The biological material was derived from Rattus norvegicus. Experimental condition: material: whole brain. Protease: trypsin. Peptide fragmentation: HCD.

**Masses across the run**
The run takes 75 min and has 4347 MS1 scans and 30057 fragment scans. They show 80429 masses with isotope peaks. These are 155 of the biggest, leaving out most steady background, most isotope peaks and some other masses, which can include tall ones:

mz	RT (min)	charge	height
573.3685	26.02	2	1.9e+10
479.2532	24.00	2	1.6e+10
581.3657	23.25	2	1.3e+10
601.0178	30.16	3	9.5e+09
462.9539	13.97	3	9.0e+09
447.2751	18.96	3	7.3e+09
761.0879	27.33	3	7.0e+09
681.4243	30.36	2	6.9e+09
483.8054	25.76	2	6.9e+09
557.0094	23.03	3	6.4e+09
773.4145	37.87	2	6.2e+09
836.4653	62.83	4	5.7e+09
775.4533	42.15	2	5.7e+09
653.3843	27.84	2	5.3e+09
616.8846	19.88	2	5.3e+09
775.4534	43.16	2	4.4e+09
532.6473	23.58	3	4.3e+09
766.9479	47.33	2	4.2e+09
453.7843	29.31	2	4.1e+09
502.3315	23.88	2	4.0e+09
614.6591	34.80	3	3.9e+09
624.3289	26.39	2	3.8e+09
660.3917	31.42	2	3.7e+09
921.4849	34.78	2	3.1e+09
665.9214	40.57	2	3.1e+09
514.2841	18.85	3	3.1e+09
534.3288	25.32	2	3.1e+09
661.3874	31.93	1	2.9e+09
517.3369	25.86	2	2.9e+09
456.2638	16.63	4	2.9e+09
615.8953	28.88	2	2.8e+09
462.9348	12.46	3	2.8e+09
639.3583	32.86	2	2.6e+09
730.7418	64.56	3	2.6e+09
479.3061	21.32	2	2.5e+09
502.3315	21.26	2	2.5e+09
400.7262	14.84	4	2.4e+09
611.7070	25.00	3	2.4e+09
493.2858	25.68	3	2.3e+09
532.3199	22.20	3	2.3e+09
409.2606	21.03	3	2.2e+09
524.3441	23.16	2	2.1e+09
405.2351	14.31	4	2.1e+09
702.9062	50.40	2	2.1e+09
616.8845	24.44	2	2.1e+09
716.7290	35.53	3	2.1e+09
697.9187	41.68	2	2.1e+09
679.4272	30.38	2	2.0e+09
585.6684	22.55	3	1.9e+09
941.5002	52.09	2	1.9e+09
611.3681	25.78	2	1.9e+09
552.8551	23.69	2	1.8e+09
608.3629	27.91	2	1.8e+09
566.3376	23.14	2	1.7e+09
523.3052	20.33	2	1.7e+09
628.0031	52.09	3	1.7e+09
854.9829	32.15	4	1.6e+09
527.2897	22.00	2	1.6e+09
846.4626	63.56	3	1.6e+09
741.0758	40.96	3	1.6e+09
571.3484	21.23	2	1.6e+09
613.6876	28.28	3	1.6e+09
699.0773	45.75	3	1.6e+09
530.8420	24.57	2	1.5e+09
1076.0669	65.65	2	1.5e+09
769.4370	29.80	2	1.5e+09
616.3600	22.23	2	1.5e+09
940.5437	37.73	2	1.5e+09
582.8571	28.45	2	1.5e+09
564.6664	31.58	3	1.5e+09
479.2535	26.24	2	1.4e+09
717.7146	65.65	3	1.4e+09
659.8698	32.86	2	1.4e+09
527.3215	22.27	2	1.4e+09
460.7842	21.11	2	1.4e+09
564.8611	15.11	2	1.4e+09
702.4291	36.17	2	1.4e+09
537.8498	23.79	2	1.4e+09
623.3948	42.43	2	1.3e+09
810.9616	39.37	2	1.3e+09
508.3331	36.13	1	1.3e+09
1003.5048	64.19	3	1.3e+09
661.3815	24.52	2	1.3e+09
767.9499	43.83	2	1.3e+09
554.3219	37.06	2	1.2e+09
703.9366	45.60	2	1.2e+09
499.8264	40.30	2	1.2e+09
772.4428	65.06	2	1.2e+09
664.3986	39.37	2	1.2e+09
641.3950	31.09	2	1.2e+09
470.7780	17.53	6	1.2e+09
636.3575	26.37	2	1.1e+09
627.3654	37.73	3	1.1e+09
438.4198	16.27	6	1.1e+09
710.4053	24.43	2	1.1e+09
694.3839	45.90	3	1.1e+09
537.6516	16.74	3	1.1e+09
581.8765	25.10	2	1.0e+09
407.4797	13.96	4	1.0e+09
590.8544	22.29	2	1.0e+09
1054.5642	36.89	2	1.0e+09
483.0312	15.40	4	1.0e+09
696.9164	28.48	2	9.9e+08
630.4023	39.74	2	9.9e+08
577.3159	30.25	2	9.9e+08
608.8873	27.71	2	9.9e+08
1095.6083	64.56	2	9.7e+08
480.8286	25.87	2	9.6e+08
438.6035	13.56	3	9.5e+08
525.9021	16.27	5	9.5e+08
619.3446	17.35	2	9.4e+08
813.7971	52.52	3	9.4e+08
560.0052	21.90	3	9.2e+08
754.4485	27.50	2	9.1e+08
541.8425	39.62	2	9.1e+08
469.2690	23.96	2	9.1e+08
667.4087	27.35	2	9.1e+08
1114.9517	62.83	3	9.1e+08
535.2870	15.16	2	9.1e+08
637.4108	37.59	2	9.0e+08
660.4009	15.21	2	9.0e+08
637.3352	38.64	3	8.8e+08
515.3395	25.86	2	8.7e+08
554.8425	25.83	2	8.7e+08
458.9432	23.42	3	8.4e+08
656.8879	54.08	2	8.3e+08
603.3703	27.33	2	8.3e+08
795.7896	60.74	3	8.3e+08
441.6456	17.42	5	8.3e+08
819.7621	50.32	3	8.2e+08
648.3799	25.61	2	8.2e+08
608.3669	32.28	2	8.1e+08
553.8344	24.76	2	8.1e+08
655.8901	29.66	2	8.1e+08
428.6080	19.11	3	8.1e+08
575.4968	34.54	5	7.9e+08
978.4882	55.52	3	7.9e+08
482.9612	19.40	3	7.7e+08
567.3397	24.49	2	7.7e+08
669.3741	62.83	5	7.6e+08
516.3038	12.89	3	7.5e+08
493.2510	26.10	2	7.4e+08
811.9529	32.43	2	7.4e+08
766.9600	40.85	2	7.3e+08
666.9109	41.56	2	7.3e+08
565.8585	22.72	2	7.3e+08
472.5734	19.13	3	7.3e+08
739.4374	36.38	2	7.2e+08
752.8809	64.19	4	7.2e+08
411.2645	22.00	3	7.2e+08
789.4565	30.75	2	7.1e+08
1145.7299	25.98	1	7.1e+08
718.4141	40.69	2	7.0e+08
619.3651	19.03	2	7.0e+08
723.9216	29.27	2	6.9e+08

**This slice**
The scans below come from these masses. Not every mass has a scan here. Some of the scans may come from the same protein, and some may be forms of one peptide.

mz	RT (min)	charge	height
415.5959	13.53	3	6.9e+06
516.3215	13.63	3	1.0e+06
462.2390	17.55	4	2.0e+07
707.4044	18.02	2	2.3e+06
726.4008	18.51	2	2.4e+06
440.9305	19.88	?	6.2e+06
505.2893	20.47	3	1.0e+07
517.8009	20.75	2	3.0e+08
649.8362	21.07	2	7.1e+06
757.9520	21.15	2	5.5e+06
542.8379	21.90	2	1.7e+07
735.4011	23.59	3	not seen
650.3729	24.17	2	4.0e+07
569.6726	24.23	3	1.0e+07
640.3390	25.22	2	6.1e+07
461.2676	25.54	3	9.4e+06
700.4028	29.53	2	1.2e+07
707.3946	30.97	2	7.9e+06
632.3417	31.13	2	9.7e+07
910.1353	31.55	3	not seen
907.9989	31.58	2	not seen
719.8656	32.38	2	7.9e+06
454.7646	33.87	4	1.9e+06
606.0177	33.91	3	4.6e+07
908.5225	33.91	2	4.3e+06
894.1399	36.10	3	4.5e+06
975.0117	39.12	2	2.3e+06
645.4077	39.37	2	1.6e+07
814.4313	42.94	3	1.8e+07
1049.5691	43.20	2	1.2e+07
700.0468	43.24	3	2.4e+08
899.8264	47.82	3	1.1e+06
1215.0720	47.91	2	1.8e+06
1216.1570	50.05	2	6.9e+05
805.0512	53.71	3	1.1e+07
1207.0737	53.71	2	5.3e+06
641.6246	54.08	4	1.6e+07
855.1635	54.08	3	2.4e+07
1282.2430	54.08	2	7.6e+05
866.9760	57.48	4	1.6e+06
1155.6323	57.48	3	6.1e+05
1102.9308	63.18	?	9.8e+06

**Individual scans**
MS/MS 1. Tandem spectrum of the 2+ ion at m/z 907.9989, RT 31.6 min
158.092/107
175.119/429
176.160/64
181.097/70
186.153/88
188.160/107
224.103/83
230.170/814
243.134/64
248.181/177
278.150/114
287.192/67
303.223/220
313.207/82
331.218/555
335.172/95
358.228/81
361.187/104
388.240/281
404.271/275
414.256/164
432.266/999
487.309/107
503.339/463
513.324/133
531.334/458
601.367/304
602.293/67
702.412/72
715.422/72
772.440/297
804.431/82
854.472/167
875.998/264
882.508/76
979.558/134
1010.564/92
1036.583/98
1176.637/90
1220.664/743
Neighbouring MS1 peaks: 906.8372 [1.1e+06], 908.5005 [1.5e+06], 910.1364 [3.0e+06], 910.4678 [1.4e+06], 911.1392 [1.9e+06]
Annotated peaks: 158.09 [y1-NH3+], 175.12 [y1+], 230.17 [intact tag], 243.13 [internal LE], 303.22 [a1+], 331.22 [b1+], 404.27 [a2+], 414.26 [b2-H2O+], 432.27 [b2+], 503.34 [a3+], 513.32 [b3-H2O+], 531.33 [b3+], 601.37 [y5+], 702.41 [y6+], 715.42 [b5+], 772.44 [b6+], 876.00 [precursor-CH4SO++], 882.51 [y8-CH4SO+], 979.56 [y9-CH4SO+], 1036.58 [y10-CH4SO+], 1220.66 [y12-CH4SO+]
Top hit: (tmt)-TTVPSGPPM(ox)TAILER
How sure: almost certain, 99%

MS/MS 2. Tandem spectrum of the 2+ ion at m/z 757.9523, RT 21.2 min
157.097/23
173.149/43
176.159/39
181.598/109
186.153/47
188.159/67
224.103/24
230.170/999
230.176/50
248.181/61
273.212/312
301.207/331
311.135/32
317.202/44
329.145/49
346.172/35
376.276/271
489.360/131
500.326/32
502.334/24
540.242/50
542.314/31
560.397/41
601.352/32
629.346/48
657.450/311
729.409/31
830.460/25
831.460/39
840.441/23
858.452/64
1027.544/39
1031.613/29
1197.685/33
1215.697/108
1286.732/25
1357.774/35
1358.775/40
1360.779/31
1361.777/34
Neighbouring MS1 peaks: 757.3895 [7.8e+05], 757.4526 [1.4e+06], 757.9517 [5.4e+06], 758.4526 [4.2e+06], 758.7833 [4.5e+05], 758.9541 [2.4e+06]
Annotated peaks: 230.17 [intact tag], 273.21 [a1+], 301.21 [b1+], 329.15 [internal PSGS], 376.28 [y1+], 489.36 [y2+], 542.31 [b4+], 560.40 [y3+], 601.35 [a5+], 629.35 [b5+], 657.45 [y4+], 830.46 [a7+], 840.44 [b7-H2O+], 858.45 [b7+]
Top hit: (tmt)-APSGSQTPALK(tmt)
How sure: almost certain, 99%

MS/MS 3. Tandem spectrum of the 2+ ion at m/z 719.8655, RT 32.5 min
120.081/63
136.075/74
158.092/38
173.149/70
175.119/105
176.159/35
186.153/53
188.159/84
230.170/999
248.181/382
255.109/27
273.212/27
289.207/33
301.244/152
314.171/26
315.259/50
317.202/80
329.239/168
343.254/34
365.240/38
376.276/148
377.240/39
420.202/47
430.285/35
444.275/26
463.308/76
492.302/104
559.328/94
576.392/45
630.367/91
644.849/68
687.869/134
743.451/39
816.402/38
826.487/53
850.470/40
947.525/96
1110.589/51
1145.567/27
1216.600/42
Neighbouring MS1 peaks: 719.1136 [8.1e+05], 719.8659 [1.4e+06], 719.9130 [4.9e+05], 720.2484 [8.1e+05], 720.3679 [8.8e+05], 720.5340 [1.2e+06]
Annotated peaks: 158.09 [y1-NH3+], 175.12 [y1+], 230.17 [intact tag], 289.21 [a1+], 317.20 [b1+], 420.20 [y3+], 430.29 [b2+], 559.33 [b3+], 630.37 [b4+], 687.87 [precursor-CH4SO++], 743.45 [b5+], 816.40 [y7-CH4SO+], 826.49 [b6-CH4SO+]
Top hit: (tmt)-SIEALM(ox)EMNR
How sure: highly likely, 90%

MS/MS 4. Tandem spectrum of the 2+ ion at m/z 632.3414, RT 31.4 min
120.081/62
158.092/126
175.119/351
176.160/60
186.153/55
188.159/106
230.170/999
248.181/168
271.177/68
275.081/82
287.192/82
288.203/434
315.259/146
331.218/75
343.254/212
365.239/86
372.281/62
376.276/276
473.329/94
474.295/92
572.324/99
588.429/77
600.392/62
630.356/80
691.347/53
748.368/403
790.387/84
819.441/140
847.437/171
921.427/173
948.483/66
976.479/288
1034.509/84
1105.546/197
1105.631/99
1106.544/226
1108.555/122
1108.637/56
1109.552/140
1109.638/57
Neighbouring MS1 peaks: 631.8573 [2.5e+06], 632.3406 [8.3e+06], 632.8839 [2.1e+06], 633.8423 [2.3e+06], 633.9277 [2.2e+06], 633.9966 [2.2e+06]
Annotated peaks: 158.09 [y1-NH3+], 175.12 [y1+], 230.17 [intact tag], 271.18 [y2-NH3+], 275.08 [internal C(cam)GG], 288.20 [y2+], 315.26 [a1+], 343.25 [b1+], 474.30 [b2+], 630.36 [y6+], 691.35 [b4+], 748.37 [b5+], 790.39 [y7+], 819.44 [a6+], 847.44 [b6+], 921.43 [y8+], 948.48 [a7+], 976.48 [b7+]
Top hit: (tmt)-LMC(cam)GGVEIR
How sure: almost certain, 99%

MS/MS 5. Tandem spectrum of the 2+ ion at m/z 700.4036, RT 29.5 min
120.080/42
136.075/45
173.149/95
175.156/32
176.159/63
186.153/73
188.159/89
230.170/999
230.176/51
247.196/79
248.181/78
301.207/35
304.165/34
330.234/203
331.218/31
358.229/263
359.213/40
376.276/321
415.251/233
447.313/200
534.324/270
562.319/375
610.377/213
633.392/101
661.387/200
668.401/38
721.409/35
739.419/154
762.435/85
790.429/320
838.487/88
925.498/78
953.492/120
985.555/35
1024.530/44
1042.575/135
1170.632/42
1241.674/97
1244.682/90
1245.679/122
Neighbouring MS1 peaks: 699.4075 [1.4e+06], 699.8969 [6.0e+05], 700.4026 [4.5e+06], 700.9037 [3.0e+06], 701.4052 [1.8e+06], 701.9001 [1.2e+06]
Annotated peaks: 120.08 [immonium F], 136.08 [immonium Y], 230.17 [intact tag], 304.17 [internal GFV], 330.23 [a1+], 358.23 [b1+], 376.28 [y1+], 415.25 [b2+], 447.31 [y2+], 534.32 [a3+], 562.32 [b3+], 610.38 [y3+], 633.39 [a4+], 661.39 [b4+], 721.41 [y4-H2O+], 739.42 [y4+], 762.44 [a5+], 790.43 [b5+], 838.49 [y5+], 925.50 [a6+], 953.49 [b6+], 985.56 [y6+], 1024.53 [b7+], 1042.58 [y7+]
Top hit: (tmt)-QGFVEYAK(tmt)
How sure: almost certain, 99%

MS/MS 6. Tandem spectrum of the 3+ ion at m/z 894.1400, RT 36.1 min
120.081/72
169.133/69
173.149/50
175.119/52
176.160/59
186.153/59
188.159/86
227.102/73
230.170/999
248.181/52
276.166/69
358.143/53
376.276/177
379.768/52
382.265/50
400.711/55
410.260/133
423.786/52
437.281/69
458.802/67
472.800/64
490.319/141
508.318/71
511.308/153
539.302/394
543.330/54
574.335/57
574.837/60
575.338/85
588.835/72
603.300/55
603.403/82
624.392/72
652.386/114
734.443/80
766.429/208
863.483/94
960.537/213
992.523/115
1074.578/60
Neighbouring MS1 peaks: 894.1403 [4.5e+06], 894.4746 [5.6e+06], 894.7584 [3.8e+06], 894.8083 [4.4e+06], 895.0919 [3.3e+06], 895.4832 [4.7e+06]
Annotated peaks: 175.12 [y1+], 230.17 [intact tag], 276.17 [y2+], 437.28 [b4++], 472.80 [b5++], 508.32 [b6++]
Top hit: (tmt)-K(tmt)AQSAAC(cam)MEISLPVTTEETR
How sure: highly likely, 90%

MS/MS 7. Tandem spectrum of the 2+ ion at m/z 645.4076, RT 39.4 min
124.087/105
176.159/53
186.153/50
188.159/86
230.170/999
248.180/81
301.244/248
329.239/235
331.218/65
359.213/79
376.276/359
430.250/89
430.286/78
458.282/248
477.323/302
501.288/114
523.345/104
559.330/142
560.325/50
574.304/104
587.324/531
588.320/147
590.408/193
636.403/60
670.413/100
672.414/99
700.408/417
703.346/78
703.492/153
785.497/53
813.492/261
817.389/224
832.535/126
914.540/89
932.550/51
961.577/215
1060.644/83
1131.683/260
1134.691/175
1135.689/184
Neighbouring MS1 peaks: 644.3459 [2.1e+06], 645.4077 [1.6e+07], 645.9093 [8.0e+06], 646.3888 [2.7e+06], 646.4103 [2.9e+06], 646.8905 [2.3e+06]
Annotated peaks: 230.17 [intact tag], 301.24 [a1+], 329.24 [b1+], 376.28 [y1+], 430.29 [a2+], 458.28 [b2+], 477.32 [y2+], 559.33 [a3+], 587.32 [b3+], 590.41 [y3+], 636.40 [precursor-H2O++], 672.41 [a4+], 700.41 [b4+], 703.49 [y4+], 785.50 [a5+], 813.49 [b5+], 832.54 [y5+], 914.54 [b6+], 961.58 [y6+]
Top hit: (tmt)-VEELLTK(tmt)
How sure: almost certain, 99%

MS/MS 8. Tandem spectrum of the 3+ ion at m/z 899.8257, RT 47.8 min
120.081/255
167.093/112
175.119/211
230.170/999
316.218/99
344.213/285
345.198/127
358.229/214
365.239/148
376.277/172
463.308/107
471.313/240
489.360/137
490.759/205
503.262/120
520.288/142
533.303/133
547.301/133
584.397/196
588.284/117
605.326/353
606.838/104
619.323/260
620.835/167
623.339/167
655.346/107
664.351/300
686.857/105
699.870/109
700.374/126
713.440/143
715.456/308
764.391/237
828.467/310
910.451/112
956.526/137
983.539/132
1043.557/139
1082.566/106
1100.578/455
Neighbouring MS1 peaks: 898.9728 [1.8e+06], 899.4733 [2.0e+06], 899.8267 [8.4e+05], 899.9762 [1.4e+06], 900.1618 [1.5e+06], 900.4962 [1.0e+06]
Annotated peaks: 230.17 [intact tag], 358.23 [b1+], 471.31 [b2+], 489.36 [y2+], 584.40 [b3+], 619.32 [b9++], 713.44 [b4+], 715.46 [y4+], 828.47 [b5+], 956.53 [b6+], 1043.56 [b7+], 1082.57 [b8-H2O+], 1100.58 [b8+]
Top hit: (tmt)-QIIEDQSGHYIWVPSPEK(tmt)L
How sure: almost certain, 99%

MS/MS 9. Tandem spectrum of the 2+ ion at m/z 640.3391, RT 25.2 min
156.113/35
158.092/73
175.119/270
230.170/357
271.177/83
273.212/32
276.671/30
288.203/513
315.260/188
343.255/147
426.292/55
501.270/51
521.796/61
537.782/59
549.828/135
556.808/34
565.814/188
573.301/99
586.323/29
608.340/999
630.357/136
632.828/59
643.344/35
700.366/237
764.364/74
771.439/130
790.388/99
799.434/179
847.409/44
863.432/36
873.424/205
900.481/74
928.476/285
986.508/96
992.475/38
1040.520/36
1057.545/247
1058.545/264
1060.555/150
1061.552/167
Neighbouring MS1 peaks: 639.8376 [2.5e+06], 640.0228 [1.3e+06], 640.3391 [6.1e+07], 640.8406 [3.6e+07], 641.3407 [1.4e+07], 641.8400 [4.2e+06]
Relative to scan 4, this peptide measures about 16.00 Da heavier. Recurring here: that scan's b1+, y1+, y2+, y6+ and y7+. Shifted by that mass: that scan's b5+ to 764.36, b6+ to 863.43, b7+ to 992.48.
Annotated peaks: 158.09 [y1-NH3+], 175.12 [y1+], 230.17 [intact tag], 271.18 [y2-NH3+], 288.20 [y2+], 315.26 [a1+], 343.26 [b1+], 426.29 [b2-CH4SO+], 586.32 [b3-CH4SO+], 608.34 [precursor-CH4SO++], 630.36 [y6+], 643.34 [b4-CH4SO+], 700.37 [b5-CH4SO+], 764.36 [b5+], 790.39 [y7+], 799.43 [b6-CH4SO+], 863.43 [b6+], 873.42 [y8-CH4SO+], 928.48 [b7-CH4SO+], 992.48 [b7+]
Top hit: (tmt)-LM(ox)C(cam)GGVEIR
How sure: almost certain, 99%

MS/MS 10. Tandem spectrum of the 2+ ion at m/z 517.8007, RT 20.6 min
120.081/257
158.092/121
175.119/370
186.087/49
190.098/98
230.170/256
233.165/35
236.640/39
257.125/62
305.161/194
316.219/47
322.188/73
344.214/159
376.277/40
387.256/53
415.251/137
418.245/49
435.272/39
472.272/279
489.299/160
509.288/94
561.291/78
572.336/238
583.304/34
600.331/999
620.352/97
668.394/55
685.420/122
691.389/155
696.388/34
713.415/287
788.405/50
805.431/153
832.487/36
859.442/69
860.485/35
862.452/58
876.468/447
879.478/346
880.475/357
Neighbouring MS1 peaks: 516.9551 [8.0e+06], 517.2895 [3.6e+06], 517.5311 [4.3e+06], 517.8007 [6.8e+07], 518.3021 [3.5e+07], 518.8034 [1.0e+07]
Annotated peaks: 120.08 [immonium F], 158.09 [y1-NH3+], 175.12 [y1+], 186.09 [internal GQ], 230.17 [intact tag], 257.13 [internal AGQ], 305.16 [y2-NH3+], 316.22 [a1+], 322.19 [y2+], 344.21 [b1+], 387.26 [a2+], 415.25 [b2+], 418.25 [y3-NH3+], 435.27 [y3+], 472.27 [b3+], 509.29 [precursor-NH3++], 572.34 [a4+], 583.30 [b4-NH3+], 600.33 [b4+], 620.35 [y5+], 685.42 [a5+], 691.39 [y6+], 696.39 [b5-NH3+], 713.42 [b5+], 832.49 [a6+], 860.49 [b6+]
Top hit: (tmt)-NAGQIFR
How sure: almost certain, 99%

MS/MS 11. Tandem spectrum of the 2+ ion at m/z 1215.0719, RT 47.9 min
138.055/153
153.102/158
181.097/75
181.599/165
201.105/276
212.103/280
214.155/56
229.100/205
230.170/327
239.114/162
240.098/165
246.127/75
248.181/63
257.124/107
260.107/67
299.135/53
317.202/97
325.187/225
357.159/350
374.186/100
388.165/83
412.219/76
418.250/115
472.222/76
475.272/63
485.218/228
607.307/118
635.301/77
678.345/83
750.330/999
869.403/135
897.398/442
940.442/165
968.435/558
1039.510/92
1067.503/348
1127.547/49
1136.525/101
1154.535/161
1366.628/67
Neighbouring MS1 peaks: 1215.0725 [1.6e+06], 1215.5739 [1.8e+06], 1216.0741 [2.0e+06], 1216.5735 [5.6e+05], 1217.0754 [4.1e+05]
Annotated peaks: 201.11 [internal PM-CO], 212.10 [internal PN], 229.10 [internal PM], 230.17 [intact tag], 257.12 [internal QQ], 260.11 [internal MQ], 299.14 [internal SPN], 317.20 [b1+], 325.19 [internal PNL], 357.16 [internal PMQ], 388.17 [internal MQQ], 412.22 [internal SPNL], 418.25 [b2+], 472.22 [internal PNLM(ox)], 475.27 [b3+], 485.22 [internal PMQQ], 607.31 [a4+], 635.30 [b4+], 750.33 [b5+], 869.40 [a6+], 897.40 [b6+], 940.44 [a7+], 968.44 [b7+], 1039.51 [a8+], 1067.50 [b8+], 1136.53 [b9-H2O+], 1154.54 [b9+]
Top hit: (tmt)-STGC(cam)DFAVSPNLM(ox)PMQQIST
How sure: about even, 60%
Could also be: (tmt)-STGC(cam)DFAVSPNLMPM(ox)QQIST - less likely, 30%
Same sequence; the site is what is uncertain.

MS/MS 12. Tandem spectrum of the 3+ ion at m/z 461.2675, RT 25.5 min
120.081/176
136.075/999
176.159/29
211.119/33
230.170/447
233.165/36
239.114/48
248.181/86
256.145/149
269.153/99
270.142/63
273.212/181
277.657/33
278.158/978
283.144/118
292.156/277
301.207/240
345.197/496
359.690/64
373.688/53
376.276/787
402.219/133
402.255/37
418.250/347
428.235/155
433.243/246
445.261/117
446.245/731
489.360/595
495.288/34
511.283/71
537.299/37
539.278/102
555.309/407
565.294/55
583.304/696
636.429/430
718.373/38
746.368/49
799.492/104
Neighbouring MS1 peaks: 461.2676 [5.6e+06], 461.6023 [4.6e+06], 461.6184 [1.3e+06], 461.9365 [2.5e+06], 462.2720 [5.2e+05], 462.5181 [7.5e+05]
Annotated peaks: 120.08 [immonium F], 136.08 [immonium Y], 211.12 [internal TH-CO], 230.17 [intact tag], 239.11 [internal TH], 292.16 [b3++], 345.20 [b1+], 373.69 [b4++], 376.28 [y1+], 418.25 [a2+], 428.24 [b2-H2O+], 446.25 [b2+], 489.36 [y2+], 555.31 [a3+], 565.29 [b3-H2O+], 583.30 [b3+], 636.43 [y3+], 718.37 [a4+], 746.37 [b4+], 799.49 [y4+]
Top hit: (tmt)-DTHYFIK(tmt)
How sure: almost certain, 99%

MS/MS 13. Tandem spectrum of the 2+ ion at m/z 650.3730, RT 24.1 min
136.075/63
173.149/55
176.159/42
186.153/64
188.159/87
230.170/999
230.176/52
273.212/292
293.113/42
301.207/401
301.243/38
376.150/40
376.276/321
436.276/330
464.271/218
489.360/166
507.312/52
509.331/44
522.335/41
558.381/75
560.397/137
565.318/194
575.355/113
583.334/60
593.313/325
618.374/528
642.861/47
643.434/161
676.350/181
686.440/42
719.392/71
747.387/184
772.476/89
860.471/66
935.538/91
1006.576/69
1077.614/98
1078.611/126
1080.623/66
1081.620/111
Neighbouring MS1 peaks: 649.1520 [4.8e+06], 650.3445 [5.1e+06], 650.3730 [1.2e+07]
Annotated peaks: 136.08 [immonium Y], 230.17 [intact tag], 273.21 [a1+], 301.21 [b1+], 376.28 [y1+], 436.28 [a2+], 464.27 [b2+], 489.36 [y2+], 560.40 [y3+], 565.32 [a3+], 593.31 [b3+], 618.37 [precursor-CH4SO++], 643.43 [y4-CH4SO+], 676.35 [b4-CH4SO+], 747.39 [b5-CH4SO+], 772.48 [y5-CH4SO+], 860.47 [b6-CH4SO+], 935.54 [y6-CH4SO+]
Top hit: (tmt)-AYEM(ox)ALK(tmt)
How sure: almost certain, 99%

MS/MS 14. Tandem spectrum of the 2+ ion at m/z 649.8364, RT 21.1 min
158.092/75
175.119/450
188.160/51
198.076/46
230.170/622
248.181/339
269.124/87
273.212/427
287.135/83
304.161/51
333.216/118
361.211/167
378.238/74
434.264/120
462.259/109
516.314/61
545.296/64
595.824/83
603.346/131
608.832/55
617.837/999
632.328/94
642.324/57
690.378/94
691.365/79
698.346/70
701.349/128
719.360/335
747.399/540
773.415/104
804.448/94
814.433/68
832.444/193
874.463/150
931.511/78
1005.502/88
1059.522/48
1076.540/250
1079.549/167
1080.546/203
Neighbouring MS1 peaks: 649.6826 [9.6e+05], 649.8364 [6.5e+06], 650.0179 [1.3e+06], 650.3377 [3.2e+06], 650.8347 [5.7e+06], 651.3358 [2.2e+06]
Annotated peaks: 158.09 [y1-NH3+], 175.12 [y1+], 230.17 [intact tag], 287.14 [y2-NH3+], 304.16 [y2+], 333.22 [a1+], 361.21 [b1+], 434.26 [a2+], 462.26 [b2+], 516.31 [y4+], 545.30 [b3-CH4SO+], 603.35 [y5+], 617.84 [precursor-CH4SO++], 632.33 [b4-CH4SO+], 690.38 [y6+], 719.36 [b5-CH4SO+], 773.42 [y7-CH4SO+], 832.44 [b6-CH4SO+], 874.46 [y8-CH4SO+], 931.51 [b7-CH4SO+]
Top hit: (tmt)-MTM(ox)SSLVER
How sure: almost certain, 99%

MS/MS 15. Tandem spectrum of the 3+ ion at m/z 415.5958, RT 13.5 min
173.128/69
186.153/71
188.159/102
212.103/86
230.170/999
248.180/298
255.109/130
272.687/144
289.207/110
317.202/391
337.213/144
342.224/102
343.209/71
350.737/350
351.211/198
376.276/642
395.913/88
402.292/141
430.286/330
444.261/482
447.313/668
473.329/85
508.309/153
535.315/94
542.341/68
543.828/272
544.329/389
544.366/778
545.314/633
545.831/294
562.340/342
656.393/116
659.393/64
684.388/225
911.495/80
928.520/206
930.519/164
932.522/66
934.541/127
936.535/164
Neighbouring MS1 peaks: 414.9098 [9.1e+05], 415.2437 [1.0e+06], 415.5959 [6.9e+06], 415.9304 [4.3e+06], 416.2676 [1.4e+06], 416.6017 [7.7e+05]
Annotated peaks: 230.17 [intact tag], 272.69 [y3++], 289.21 [a1+], 317.20 [b1+], 342.22 [y4-NH3++], 350.74 [y4++], 351.21 [b4++], 376.28 [y1+], 402.29 [a2+], 430.29 [b2+], 447.31 [y2+], 544.37 [y3+], 545.31 [b3+], 684.39 [b4-NH3+]
Top hit: (tmt)-SLDRPAK(tmt)
How sure: almost certain, 99%

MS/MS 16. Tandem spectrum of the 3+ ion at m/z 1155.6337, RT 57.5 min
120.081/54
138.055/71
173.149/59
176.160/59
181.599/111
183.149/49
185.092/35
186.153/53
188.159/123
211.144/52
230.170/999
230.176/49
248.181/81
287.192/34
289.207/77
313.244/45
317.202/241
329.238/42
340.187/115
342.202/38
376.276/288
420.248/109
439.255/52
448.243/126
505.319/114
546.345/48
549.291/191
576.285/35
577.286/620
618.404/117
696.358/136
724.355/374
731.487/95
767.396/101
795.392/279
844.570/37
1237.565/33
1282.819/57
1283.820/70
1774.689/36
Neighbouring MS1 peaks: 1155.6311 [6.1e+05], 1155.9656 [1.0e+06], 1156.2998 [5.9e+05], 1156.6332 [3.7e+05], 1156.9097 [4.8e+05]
Annotated peaks: 120.08 [immonium F], 183.15 [internal PL-CO], 185.09 [internal PS], 211.14 [internal PL], 230.17 [intact tag], 289.21 [a1+], 317.20 [b1+], 340.19 [internal PLE], 342.20 [internal LEV], 376.28 [y1+], 420.25 [a2+], 439.26 [internal PLEV], 448.24 [b2+], 505.32 [y2+], 546.35 [internal STK(tmt)], 549.29 [a3+], 577.29 [b3+], 618.40 [y3+], 696.36 [a4+], 724.36 [b4+], 731.49 [y4+], 767.40 [a5+], 795.39 [b5+], 844.57 [y5+], 1282.82 [y9+], 1283.82 [y9+ iso1]
Top hit: (tmt)-SMEFAPSEGAGTQDSTK(tmt)PLEVLLLEK(tmt)
How sure: highly likely, 90%

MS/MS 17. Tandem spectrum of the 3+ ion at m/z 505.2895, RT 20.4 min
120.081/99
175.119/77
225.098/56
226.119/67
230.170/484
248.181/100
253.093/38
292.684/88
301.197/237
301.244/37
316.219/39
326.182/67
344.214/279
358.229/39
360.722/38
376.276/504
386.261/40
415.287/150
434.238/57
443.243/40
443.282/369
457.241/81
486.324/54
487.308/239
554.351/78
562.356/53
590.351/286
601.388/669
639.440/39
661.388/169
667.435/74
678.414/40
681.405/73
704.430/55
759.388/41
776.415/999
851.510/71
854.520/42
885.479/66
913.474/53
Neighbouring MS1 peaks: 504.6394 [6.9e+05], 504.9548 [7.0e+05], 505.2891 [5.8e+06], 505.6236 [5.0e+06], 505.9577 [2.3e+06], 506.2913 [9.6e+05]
Annotated peaks: 120.08 [immonium F], 225.10 [internal DH-CO], 226.12 [internal PQ], 230.17 [intact tag], 253.09 [internal DH], 292.68 [y3-NH3++], 301.20 [y3++], 316.22 [a1+], 344.21 [b1+], 376.28 [y1+], 415.29 [a2+], 443.28 [b2+], 457.24 [b6++], 486.32 [y2-H2O+], 487.31 [y2-NH3+], 562.36 [a3+], 590.35 [b3+], 601.39 [y3+], 661.39 [b4+], 759.39 [b5-NH3+], 776.42 [b5+], 885.48 [a6+], 913.47 [b6+]
Top hit: (tmt)-NVFADHPQK(tmt)
How sure: almost certain, 99%

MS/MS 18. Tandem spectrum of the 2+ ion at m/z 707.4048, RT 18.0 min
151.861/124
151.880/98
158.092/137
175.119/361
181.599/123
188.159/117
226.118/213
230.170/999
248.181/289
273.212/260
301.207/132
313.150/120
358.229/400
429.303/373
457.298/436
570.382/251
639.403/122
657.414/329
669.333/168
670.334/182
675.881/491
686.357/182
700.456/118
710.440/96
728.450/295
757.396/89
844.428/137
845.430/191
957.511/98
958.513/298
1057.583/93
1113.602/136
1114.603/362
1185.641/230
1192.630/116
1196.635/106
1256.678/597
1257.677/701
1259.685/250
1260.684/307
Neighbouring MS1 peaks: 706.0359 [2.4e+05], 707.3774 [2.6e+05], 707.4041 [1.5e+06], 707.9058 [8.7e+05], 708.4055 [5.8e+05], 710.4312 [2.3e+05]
Annotated peaks: 158.09 [y1-NH3+], 175.12 [y1+], 230.17 [intact tag], 273.21 [a1+], 301.21 [b1+], 313.15 [internal PQS], 358.23 [b2+], 429.30 [a3+], 457.30 [b3+], 570.38 [b4+], 639.40 [b5-H2O+], 657.41 [b5+], 669.33 [y6-NH3+], 686.36 [y6+], 700.46 [a6+], 710.44 [b6-H2O+], 728.45 [b6+], 757.40 [y7+], 844.43 [y8+], 957.51 [y9+], 1113.60 [y11+]
Top hit: (tmt)-AGVISAPQSQAR
How sure: almost certain, 99%

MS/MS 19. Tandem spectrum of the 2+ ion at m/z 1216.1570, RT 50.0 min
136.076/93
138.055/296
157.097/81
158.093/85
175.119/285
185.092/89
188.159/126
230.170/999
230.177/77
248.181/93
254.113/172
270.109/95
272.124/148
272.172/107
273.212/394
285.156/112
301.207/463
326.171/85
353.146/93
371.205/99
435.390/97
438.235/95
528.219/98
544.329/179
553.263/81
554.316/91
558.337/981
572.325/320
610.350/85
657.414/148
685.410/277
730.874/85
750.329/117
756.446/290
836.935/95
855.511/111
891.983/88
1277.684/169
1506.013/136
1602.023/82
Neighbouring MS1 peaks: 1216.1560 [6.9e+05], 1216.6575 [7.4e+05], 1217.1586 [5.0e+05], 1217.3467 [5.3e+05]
Annotated peaks: 136.08 [immonium Y], 157.10 [internal PS-CO], 158.09 [y1-NH3+], 175.12 [y1+], 185.09 [internal PS], 230.17 [intact tag], 254.11 [internal PSS-H2O], 270.11 [internal PDG], 272.12 [internal PSS], 273.21 [a1+], 285.16 [internal LGN], 301.21 [b1+], 371.21 [y3-NH3+], 544.33 [a4+], 554.32 [b4-H2O+], 558.34 [y5+], 572.33 [b4+], 657.41 [a5+], 685.41 [b5+], 756.45 [b6+], 855.51 [b7+], 1277.68 [y12+]
Top hit: (tmt)-APSSLAVSPDGTLYVADLGNVR
How sure: highly likely, 90%

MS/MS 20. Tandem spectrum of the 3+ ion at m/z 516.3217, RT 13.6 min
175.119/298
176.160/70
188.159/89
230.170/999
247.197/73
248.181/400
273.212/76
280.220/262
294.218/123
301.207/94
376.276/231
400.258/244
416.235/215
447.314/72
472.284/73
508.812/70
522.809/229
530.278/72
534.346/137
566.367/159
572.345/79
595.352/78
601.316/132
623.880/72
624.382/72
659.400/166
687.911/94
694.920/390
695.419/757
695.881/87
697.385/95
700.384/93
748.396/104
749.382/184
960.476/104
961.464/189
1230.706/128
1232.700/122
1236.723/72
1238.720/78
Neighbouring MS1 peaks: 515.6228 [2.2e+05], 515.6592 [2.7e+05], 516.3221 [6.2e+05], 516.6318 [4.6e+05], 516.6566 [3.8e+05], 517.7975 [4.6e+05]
Annotated peaks: 230.17 [intact tag], 273.21 [a1+], 301.21 [b1+], 376.28 [y1+], 416.24 [b2+], 530.28 [b3+], 566.37 [y6++], 601.32 [b4+], 623.88 [y7++], 624.38 [y7++ iso1], 700.38 [b5+]
Top hit: (tmt)-ADNAVNK(tmt)K(tmt)
How sure: almost certain, 99%

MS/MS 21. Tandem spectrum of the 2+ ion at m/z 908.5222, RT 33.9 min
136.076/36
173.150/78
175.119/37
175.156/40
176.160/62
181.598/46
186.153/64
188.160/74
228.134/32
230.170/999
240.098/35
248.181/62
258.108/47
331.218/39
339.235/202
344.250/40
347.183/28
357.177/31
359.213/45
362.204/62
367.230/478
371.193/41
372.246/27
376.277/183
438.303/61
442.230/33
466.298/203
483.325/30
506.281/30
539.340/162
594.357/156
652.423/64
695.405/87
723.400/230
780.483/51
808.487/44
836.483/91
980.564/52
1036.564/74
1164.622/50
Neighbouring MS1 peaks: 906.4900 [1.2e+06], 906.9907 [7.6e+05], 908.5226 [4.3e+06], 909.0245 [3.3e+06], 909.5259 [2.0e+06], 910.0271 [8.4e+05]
Annotated peaks: 136.08 [immonium Y], 228.13 [internal VQ], 230.17 [intact tag], 240.10 [internal QE-H2O], 258.11 [internal QE], 339.24 [a1+], 357.18 [internal VQE], 367.23 [b1+], 371.19 [internal QEL], 376.28 [y1+], 438.30 [a2+], 442.23 [internal QELA], 466.30 [b2+], 539.34 [y2+], 594.36 [b3+], 652.42 [y3+], 695.41 [a4+], 723.40 [b4+], 780.48 [y4+], 808.49 [a5+], 836.48 [b5+], 980.56 [y6+], 1036.56 [b7+], 1164.62 [b8+]
Top hit: (tmt)-HVQELAEQLYK(tmt)
How sure: almost certain, 99%

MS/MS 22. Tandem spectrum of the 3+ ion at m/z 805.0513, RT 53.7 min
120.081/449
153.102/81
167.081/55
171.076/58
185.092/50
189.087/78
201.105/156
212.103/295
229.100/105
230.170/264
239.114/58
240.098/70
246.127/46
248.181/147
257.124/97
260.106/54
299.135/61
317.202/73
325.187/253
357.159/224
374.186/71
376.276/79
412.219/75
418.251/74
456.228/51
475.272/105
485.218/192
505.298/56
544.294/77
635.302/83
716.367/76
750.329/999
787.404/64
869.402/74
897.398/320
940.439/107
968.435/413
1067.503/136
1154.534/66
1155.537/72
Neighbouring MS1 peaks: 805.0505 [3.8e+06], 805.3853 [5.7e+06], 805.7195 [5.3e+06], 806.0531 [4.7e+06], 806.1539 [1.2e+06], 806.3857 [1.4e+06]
Annotated peaks: 120.08 [immonium F], 167.08 [internal SP-H2O], 185.09 [internal SP], 189.09 [y2-H2O+], 201.11 [internal MP-CO], 212.10 [internal PN], 229.10 [internal MP], 230.17 [intact tag], 257.12 [internal QQ], 260.11 [internal MQ], 299.14 [internal SPN], 317.20 [b1+], 325.19 [internal PNL], 357.16 [internal PMQ], 412.22 [internal SPNL], 418.25 [b2+], 456.23 [internal PNLM], 475.27 [b3+], 485.22 [internal PMQQ], 635.30 [b4+], 750.33 [b5+], 869.40 [a6+], 897.40 [b6+], 940.44 [a7+], 968.44 [b7+], 1067.50 [b8+], 1154.53 [b9+], 1155.54 [b9+ iso1]
Top hit: (tmt)-STGC(cam)DFAVSPNLMPMQQIST
How sure: highly likely, 90%

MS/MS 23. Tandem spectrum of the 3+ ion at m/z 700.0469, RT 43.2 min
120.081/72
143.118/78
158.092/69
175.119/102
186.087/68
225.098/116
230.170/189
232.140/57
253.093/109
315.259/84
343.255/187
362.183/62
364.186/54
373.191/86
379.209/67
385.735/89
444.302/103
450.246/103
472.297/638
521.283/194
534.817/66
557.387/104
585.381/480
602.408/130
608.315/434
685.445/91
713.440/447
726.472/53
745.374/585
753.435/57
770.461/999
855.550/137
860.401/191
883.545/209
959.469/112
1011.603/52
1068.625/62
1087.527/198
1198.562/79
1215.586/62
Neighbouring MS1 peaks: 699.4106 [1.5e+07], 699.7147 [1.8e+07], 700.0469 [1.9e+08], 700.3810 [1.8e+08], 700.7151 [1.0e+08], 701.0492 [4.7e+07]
Annotated peaks: 120.08 [immonium F], 158.09 [y1-NH3+], 175.12 [y1+], 186.09 [internal QG], 225.10 [internal HS], 230.17 [intact tag], 232.14 [y2+], 253.09 [internal DH], 315.26 [a1+], 343.26 [b1+], 362.18 [y3-NH3+], 364.19 [y7-H2O++], 373.19 [y7++], 379.21 [y3+], 444.30 [a2+], 450.25 [y4+], 472.30 [b2+], 521.28 [y5+], 557.39 [a3+], 585.38 [b3+], 608.32 [y6+], 685.45 [a4+], 713.44 [b4+], 745.37 [y7+], 753.44 [b5-NH3+], 770.46 [b5+], 855.55 [a6+], 860.40 [y8+], 883.55 [b6+], 959.47 [y9+], 1011.60 [b7+], 1068.63 [b8+], 1087.53 [y11+], 1198.56 [y12-NH3+], 1215.59 [y12+]
Top hit: (tmt)-LELQGIQGAVDHSAAFGR
How sure: almost certain, 99%

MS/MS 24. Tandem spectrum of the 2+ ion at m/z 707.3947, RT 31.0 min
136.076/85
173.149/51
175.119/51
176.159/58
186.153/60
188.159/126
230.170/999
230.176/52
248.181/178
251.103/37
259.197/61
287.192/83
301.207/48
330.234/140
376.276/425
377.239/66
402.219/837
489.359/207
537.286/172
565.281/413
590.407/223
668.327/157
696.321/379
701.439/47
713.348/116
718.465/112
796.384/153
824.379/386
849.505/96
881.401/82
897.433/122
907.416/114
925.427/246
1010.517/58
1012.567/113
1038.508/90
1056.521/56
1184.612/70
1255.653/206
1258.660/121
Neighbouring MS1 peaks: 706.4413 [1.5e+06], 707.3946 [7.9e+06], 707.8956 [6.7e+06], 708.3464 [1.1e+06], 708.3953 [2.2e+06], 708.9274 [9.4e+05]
Annotated peaks: 136.08 [immonium Y], 230.17 [intact tag], 259.20 [a1+], 287.19 [b1+], 376.28 [y1+], 402.22 [b2+], 489.36 [y2+], 537.29 [a3+], 565.28 [b3+], 590.41 [y3+], 668.33 [a4+], 696.32 [b4+], 701.44 [y4-NH3+], 718.47 [y4+], 796.38 [a5+], 824.38 [b5+], 849.51 [y5+], 897.43 [a6+], 907.42 [b6-H2O+], 925.43 [b6+], 1010.52 [a7+], 1012.57 [y6+], 1038.51 [b7+]
Top hit: (tmt)-GDYMQTLK(tmt)
How sure: almost certain, 99%

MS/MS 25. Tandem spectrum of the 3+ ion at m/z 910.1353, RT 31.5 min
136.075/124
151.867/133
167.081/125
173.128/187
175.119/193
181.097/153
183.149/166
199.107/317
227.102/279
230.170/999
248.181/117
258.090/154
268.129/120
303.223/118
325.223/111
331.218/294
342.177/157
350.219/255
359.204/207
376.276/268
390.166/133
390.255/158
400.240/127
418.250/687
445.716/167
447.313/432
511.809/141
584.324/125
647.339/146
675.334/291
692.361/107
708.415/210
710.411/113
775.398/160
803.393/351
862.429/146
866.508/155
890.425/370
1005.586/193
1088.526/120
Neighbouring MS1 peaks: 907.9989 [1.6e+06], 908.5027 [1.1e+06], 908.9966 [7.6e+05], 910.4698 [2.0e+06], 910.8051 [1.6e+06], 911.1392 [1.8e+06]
Annotated peaks: 136.08 [immonium Y], 175.12 [y1+], 181.10 [internal PT-H2O], 199.11 [internal PT], 227.10 [internal PE], 230.17 [intact tag], 258.09 [internal PC(cam)], 303.22 [a1+], 331.22 [b1+], 342.18 [y3-NH3+], 359.20 [y3+], 390.17 [internal PEY], 390.26 [a2+], 400.24 [b2-H2O+], 418.25 [b2+], 511.81 [y9++], 647.34 [a4+], 675.33 [b4+], 708.42 [y6-NH3+], 775.40 [a5+], 803.39 [b5+], 862.43 [a6+], 890.43 [b6+], 1005.59 [y9-NH3+], 1088.53 [b8+]
Top hit: (tmt)-TSPC(cam)QSPTAPEYSAPSLPIRPSR
How sure: highly likely, 90%

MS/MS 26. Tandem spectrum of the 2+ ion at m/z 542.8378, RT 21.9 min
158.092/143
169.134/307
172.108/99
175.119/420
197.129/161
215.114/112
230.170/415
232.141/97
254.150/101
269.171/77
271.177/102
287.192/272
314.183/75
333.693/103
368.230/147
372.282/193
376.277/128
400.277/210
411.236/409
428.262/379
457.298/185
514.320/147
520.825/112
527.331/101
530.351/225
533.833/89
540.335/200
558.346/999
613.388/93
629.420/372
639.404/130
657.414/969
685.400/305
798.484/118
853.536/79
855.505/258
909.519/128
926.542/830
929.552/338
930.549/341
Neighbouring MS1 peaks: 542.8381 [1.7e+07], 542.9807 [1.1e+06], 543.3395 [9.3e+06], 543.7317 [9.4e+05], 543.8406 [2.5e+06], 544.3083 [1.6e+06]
Annotated peaks: 158.09 [y1-NH3+], 169.13 [internal PV-CO], 175.12 [y1+], 197.13 [internal PV], 230.17 [intact tag], 254.15 [internal VGP], 287.19 [b1+], 372.28 [a2+], 400.28 [b2+], 411.24 [y4-NH3+], 428.26 [y4+], 527.33 [y5+], 530.35 [a4+], 533.83 [precursor-H2O++], 540.34 [b4-H2O+], 558.35 [b4+], 629.42 [a5+], 639.40 [b5-H2O+], 657.41 [b5+], 685.40 [y7+], 798.48 [y8+]
Top hit: (tmt)-GIASVGPVR
How sure: about even, 40%
Could also be: (tmt)-IGASVGPVR - less likely, 30%
The order of two neighbouring residues is in doubt.

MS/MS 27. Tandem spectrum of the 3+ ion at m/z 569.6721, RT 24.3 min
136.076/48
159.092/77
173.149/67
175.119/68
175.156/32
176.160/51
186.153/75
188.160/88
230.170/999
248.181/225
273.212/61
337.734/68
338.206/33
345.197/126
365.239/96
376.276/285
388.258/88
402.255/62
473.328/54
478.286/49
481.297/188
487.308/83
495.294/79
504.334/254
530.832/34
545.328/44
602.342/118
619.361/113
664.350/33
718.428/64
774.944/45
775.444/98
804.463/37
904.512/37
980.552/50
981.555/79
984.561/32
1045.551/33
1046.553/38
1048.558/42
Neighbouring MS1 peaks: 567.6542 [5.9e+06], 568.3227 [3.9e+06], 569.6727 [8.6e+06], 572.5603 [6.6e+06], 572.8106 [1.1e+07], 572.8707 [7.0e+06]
Annotated peaks: 159.09 [immonium W], 230.17 [intact tag], 345.20 [b1+], 376.28 [y1+], 402.26 [b3++], 487.31 [y2-NH3+], 495.29 [b4++], 504.33 [y2+], 602.34 [b6++], 619.36 [y3+], 718.43 [y4+], 904.51 [y5+]
Top hit: (tmt)-DK(tmt)TWVDQK(tmt)
How sure: almost certain, 99%

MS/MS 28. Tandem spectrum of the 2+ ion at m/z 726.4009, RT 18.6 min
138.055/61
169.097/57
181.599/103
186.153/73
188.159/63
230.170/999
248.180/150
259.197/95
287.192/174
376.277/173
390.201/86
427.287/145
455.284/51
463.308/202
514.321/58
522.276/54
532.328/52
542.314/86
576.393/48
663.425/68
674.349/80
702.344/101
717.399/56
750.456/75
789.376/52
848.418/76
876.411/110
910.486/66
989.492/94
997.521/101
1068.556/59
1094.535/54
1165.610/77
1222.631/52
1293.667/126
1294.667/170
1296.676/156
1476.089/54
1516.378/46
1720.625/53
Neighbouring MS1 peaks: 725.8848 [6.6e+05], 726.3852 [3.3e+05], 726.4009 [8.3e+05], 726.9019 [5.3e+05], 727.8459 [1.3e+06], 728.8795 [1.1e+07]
Annotated peaks: 169.10 [internal PA], 230.17 [intact tag], 259.20 [a1+], 287.19 [b1+], 376.28 [y1+], 427.29 [a3+], 455.28 [b3+], 463.31 [y2+], 514.32 [a4+], 542.31 [b4+], 576.39 [y3+], 663.43 [y4+], 674.35 [a5+], 702.34 [b5+], 717.40 [precursor-H2O++], 750.46 [y5+], 789.38 [b6+], 848.42 [a7+], 876.41 [b7+], 910.49 [y6+], 989.49 [b8+], 997.52 [y7+], 1068.56 [y8+], 1165.61 [y9+]
Top hit: (tmt)-GPASC(cam)SSLSK(tmt)
How sure: almost certain, 99%

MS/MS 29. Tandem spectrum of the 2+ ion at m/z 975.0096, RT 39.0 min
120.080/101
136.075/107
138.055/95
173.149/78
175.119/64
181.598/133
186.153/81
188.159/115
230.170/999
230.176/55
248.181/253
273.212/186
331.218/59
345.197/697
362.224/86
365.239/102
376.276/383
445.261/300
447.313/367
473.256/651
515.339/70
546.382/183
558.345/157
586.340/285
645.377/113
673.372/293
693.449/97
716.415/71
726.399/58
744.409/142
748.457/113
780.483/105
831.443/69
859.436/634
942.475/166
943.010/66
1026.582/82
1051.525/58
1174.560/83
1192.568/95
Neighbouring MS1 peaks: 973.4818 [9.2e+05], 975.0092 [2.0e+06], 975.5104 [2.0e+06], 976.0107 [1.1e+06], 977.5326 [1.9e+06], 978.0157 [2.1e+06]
Annotated peaks: 120.08 [immonium F], 136.08 [immonium Y], 230.17 [intact tag], 345.20 [b1+], 376.28 [y1+], 445.26 [a2+], 447.31 [y2+], 473.26 [b2+], 546.38 [y3+], 558.35 [a3+], 586.34 [b3+], 645.38 [a4+], 673.37 [b4+], 693.45 [y4+], 716.42 [a5+], 726.40 [b5-H2O+], 744.41 [b5+], 780.48 [y5+], 831.44 [a6+], 859.44 [b6+], 942.48 [b7-CH4SO+], 943.01 [precursor-CH4SO++], 1026.58 [y7-CH4SO+], 1192.57 [b9-CH4SO+]
Top hit: (tmt)-DQLSADM(ox)YSFVAK(tmt)
How sure: almost certain, 99%

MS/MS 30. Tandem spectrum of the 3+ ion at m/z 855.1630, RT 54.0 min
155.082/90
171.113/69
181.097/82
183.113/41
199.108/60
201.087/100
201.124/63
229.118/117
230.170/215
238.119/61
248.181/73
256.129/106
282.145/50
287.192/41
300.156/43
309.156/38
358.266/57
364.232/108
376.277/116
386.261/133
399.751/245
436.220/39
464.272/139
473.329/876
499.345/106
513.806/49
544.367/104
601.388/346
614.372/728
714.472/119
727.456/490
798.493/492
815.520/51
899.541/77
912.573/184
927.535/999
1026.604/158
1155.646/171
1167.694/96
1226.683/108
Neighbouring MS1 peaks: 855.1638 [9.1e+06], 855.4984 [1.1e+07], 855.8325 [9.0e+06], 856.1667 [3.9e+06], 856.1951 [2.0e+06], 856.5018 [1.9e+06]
Annotated peaks: 155.08 [internal PG], 171.11 [internal AV], 181.10 [internal TP-H2O], 199.11 [internal TP], 201.09 [internal AE], 201.12 [internal ID-CO], 229.12 [internal ID], 230.17 [intact tag], 238.12 [internal PGT-H2O], 256.13 [internal PGT], 287.19 [b1+], 300.16 [internal DLA], 358.27 [a2+], 376.28 [y1+], 386.26 [b2+], 399.75 [y6-NH3++], 473.33 [y2+], 499.35 [b3+], 544.37 [y3+], 601.39 [y4+], 614.37 [b4+], 714.47 [y5+], 727.46 [b5+], 798.49 [b6+], 815.52 [y6+], 899.54 [a7+], 912.57 [y7+], 927.54 [b7+], 1026.60 [b8+], 1155.65 [b9+], 1167.69 [y10+], 1226.68 [b10+]
Top hit: (tmt)-GVIDLAEVEAVAPGTPTIGAPK(tmt)
How sure: almost certain, 99%

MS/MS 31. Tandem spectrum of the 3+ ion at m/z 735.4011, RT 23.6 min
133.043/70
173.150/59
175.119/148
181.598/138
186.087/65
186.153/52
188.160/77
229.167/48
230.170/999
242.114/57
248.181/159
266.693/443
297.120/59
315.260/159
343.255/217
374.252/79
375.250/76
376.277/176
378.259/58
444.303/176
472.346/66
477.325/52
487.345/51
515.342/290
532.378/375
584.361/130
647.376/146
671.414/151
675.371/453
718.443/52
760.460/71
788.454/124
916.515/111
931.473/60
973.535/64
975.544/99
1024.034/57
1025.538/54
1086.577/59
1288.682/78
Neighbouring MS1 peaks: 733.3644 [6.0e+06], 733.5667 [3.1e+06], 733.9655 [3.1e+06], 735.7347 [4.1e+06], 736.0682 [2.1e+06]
Annotated peaks: 133.04 [immonium C(cam)], 175.12 [y1+], 186.09 [internal QG], 230.17 [intact tag], 266.69 [y2++], 315.26 [a1+], 343.26 [b1+], 444.30 [b2+], 487.35 [a3+], 515.34 [b3+], 532.38 [y2+], 647.38 [a4+], 675.37 [b4+], 718.44 [y4+], 760.46 [a5+], 788.45 [b5+], 916.52 [b6+], 931.47 [y15++], 973.54 [b7+], 975.54 [y7+], 1086.58 [y8-NH3+], 1288.68 [y10+]
Top hit: (tmt)-LTAC(cam)LQGQQGAEADK(tmt)R
How sure: almost certain, 99%

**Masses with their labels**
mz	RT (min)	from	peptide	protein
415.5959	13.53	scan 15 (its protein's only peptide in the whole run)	(tmt)-SLDRPAK(tmt)	Evi5l (rests on one peptide)
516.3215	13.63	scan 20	(tmt)-ADNAVNK(tmt)K(tmt)	Atp8a2
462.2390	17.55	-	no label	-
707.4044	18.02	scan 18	(tmt)-AGVISAPQSQAR	Synj1
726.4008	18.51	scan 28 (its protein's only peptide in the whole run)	(tmt)-GPASC(cam)SSLSK(tmt)	Arhgef6 (rests on one peptide)
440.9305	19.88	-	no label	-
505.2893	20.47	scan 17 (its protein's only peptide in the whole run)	(tmt)-NVFADHPQK(tmt)	Stambpl1 (rests on one peptide)
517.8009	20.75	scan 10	(tmt)-NAGQIFR	Synj1
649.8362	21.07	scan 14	(tmt)-MTM(ox)SSLVER	Sbf1
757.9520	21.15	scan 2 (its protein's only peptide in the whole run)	(tmt)-APSGSQTPALK(tmt)	Ddhd1 (rests on one peptide)
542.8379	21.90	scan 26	(tmt)-GIASVGPVR (only a guess)	-
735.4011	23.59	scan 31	(tmt)-LTAC(cam)LQGQQGAEADK(tmt)R	Arhgap44
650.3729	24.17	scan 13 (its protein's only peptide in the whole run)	(tmt)-AYEM(ox)ALK(tmt)	GLTP (rests on one peptide)
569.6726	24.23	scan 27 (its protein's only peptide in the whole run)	(tmt)-DK(tmt)TWVDQK(tmt)	Akr1c9 (rests on one peptide)
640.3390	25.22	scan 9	(tmt)-LM(ox)C(cam)GGVEIR	Synj1
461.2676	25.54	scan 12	(tmt)-DTHYFIK(tmt)	Tenm1
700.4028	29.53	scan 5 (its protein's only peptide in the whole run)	(tmt)-QGFVEYAK(tmt)	Mrpl10 (rests on one peptide)
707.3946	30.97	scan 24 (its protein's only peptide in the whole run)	(tmt)-GDYMQTLK(tmt)	Ttyh2 (rests on one peptide)
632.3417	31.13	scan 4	(tmt)-LMC(cam)GGVEIR	Synj1
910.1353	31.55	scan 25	(tmt)-TSPC(cam)QSPTAPEYSAPSLPIRPSR	Synj1
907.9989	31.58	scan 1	(tmt)-TTVPSGPPM(ox)TAILER	Sbf1
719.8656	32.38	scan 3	(tmt)-SIEALM(ox)EMNR	Dlg3
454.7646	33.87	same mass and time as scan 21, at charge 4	(tmt)-HVQELAEQLYK(tmt)	Sbf1
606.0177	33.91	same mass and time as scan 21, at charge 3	(tmt)-HVQELAEQLYK(tmt)	Sbf1
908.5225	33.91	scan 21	(tmt)-HVQELAEQLYK(tmt)	Sbf1
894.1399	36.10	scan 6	(tmt)-K(tmt)AQSAAC(cam)MEISLPVTTEETR	Stxbp5l
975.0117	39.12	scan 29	(tmt)-DQLSADM(ox)YSFVAK(tmt)	Arhgap44
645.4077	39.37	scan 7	(tmt)-VEELLTK(tmt)	Scaper
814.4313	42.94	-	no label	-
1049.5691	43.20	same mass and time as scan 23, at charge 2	(tmt)-LELQGIQGAVDHSAAFGR	Glod4
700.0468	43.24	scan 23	(tmt)-LELQGIQGAVDHSAAFGR	Glod4
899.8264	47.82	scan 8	(tmt)-QIIEDQSGHYIWVPSPEK(tmt)L	Dlg3
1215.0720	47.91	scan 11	(tmt)-STGC(cam)DFAVSPNLM(ox)PMQQIST (site uncertain)	Oxct1
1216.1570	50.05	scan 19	(tmt)-APSSLAVSPDGTLYVADLGNVR	Tenm1
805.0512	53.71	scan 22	(tmt)-STGC(cam)DFAVSPNLMPMQQIST	Oxct1
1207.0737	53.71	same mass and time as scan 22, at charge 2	(tmt)-STGC(cam)DFAVSPNLMPMQQIST	Oxct1
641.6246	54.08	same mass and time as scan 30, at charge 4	(tmt)-GVIDLAEVEAVAPGTPTIGAPK(tmt)	Sbf1
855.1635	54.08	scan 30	(tmt)-GVIDLAEVEAVAPGTPTIGAPK(tmt)	Sbf1
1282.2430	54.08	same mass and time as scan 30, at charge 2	(tmt)-GVIDLAEVEAVAPGTPTIGAPK(tmt)	Sbf1
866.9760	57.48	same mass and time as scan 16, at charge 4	(tmt)-SMEFAPSEGAGTQDSTK(tmt)PLEVLLLEK(tmt)	Cux1
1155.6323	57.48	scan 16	(tmt)-SMEFAPSEGAGTQDSTK(tmt)PLEVLLLEK(tmt)	Cux1
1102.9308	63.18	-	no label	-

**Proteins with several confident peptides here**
- Scans 1, 14, 21 and 30: 4 peptides of SET binding factor 1 (Sbf1, M0RAP5). These scans cover residues 466-476, 537-551, 1116-1124 and 1831-1852 of its 1893 residues.
- Scans 3 and 8: 2 peptides of Disks large homolog 3 (Dlg3, Q62936). These scans cover residues 779-788 and 831-849 of its 849 residues.
- Scans 4, 9, 10, 18 and 25: 4 peptides of Synaptojanin-1 (Synj1, Q62910). These scans cover residues 182-190, 765-771, 1048-1070 and 1199-1210 of its 1574 residues.
- Scans 12 and 19: 2 peptides of Teneurin transmembrane protein 1 (Tenm1, A0ABK0LR19). These scans cover residues 1532-1553 and 2607-2613 of its 2761 residues.
- Scans 29 and 31: 2 peptides of Rho GTPase-activating protein 44 (Arhgap44, F1LQX4). These scans cover residues 50-65 and 195-207 of its 814 residues.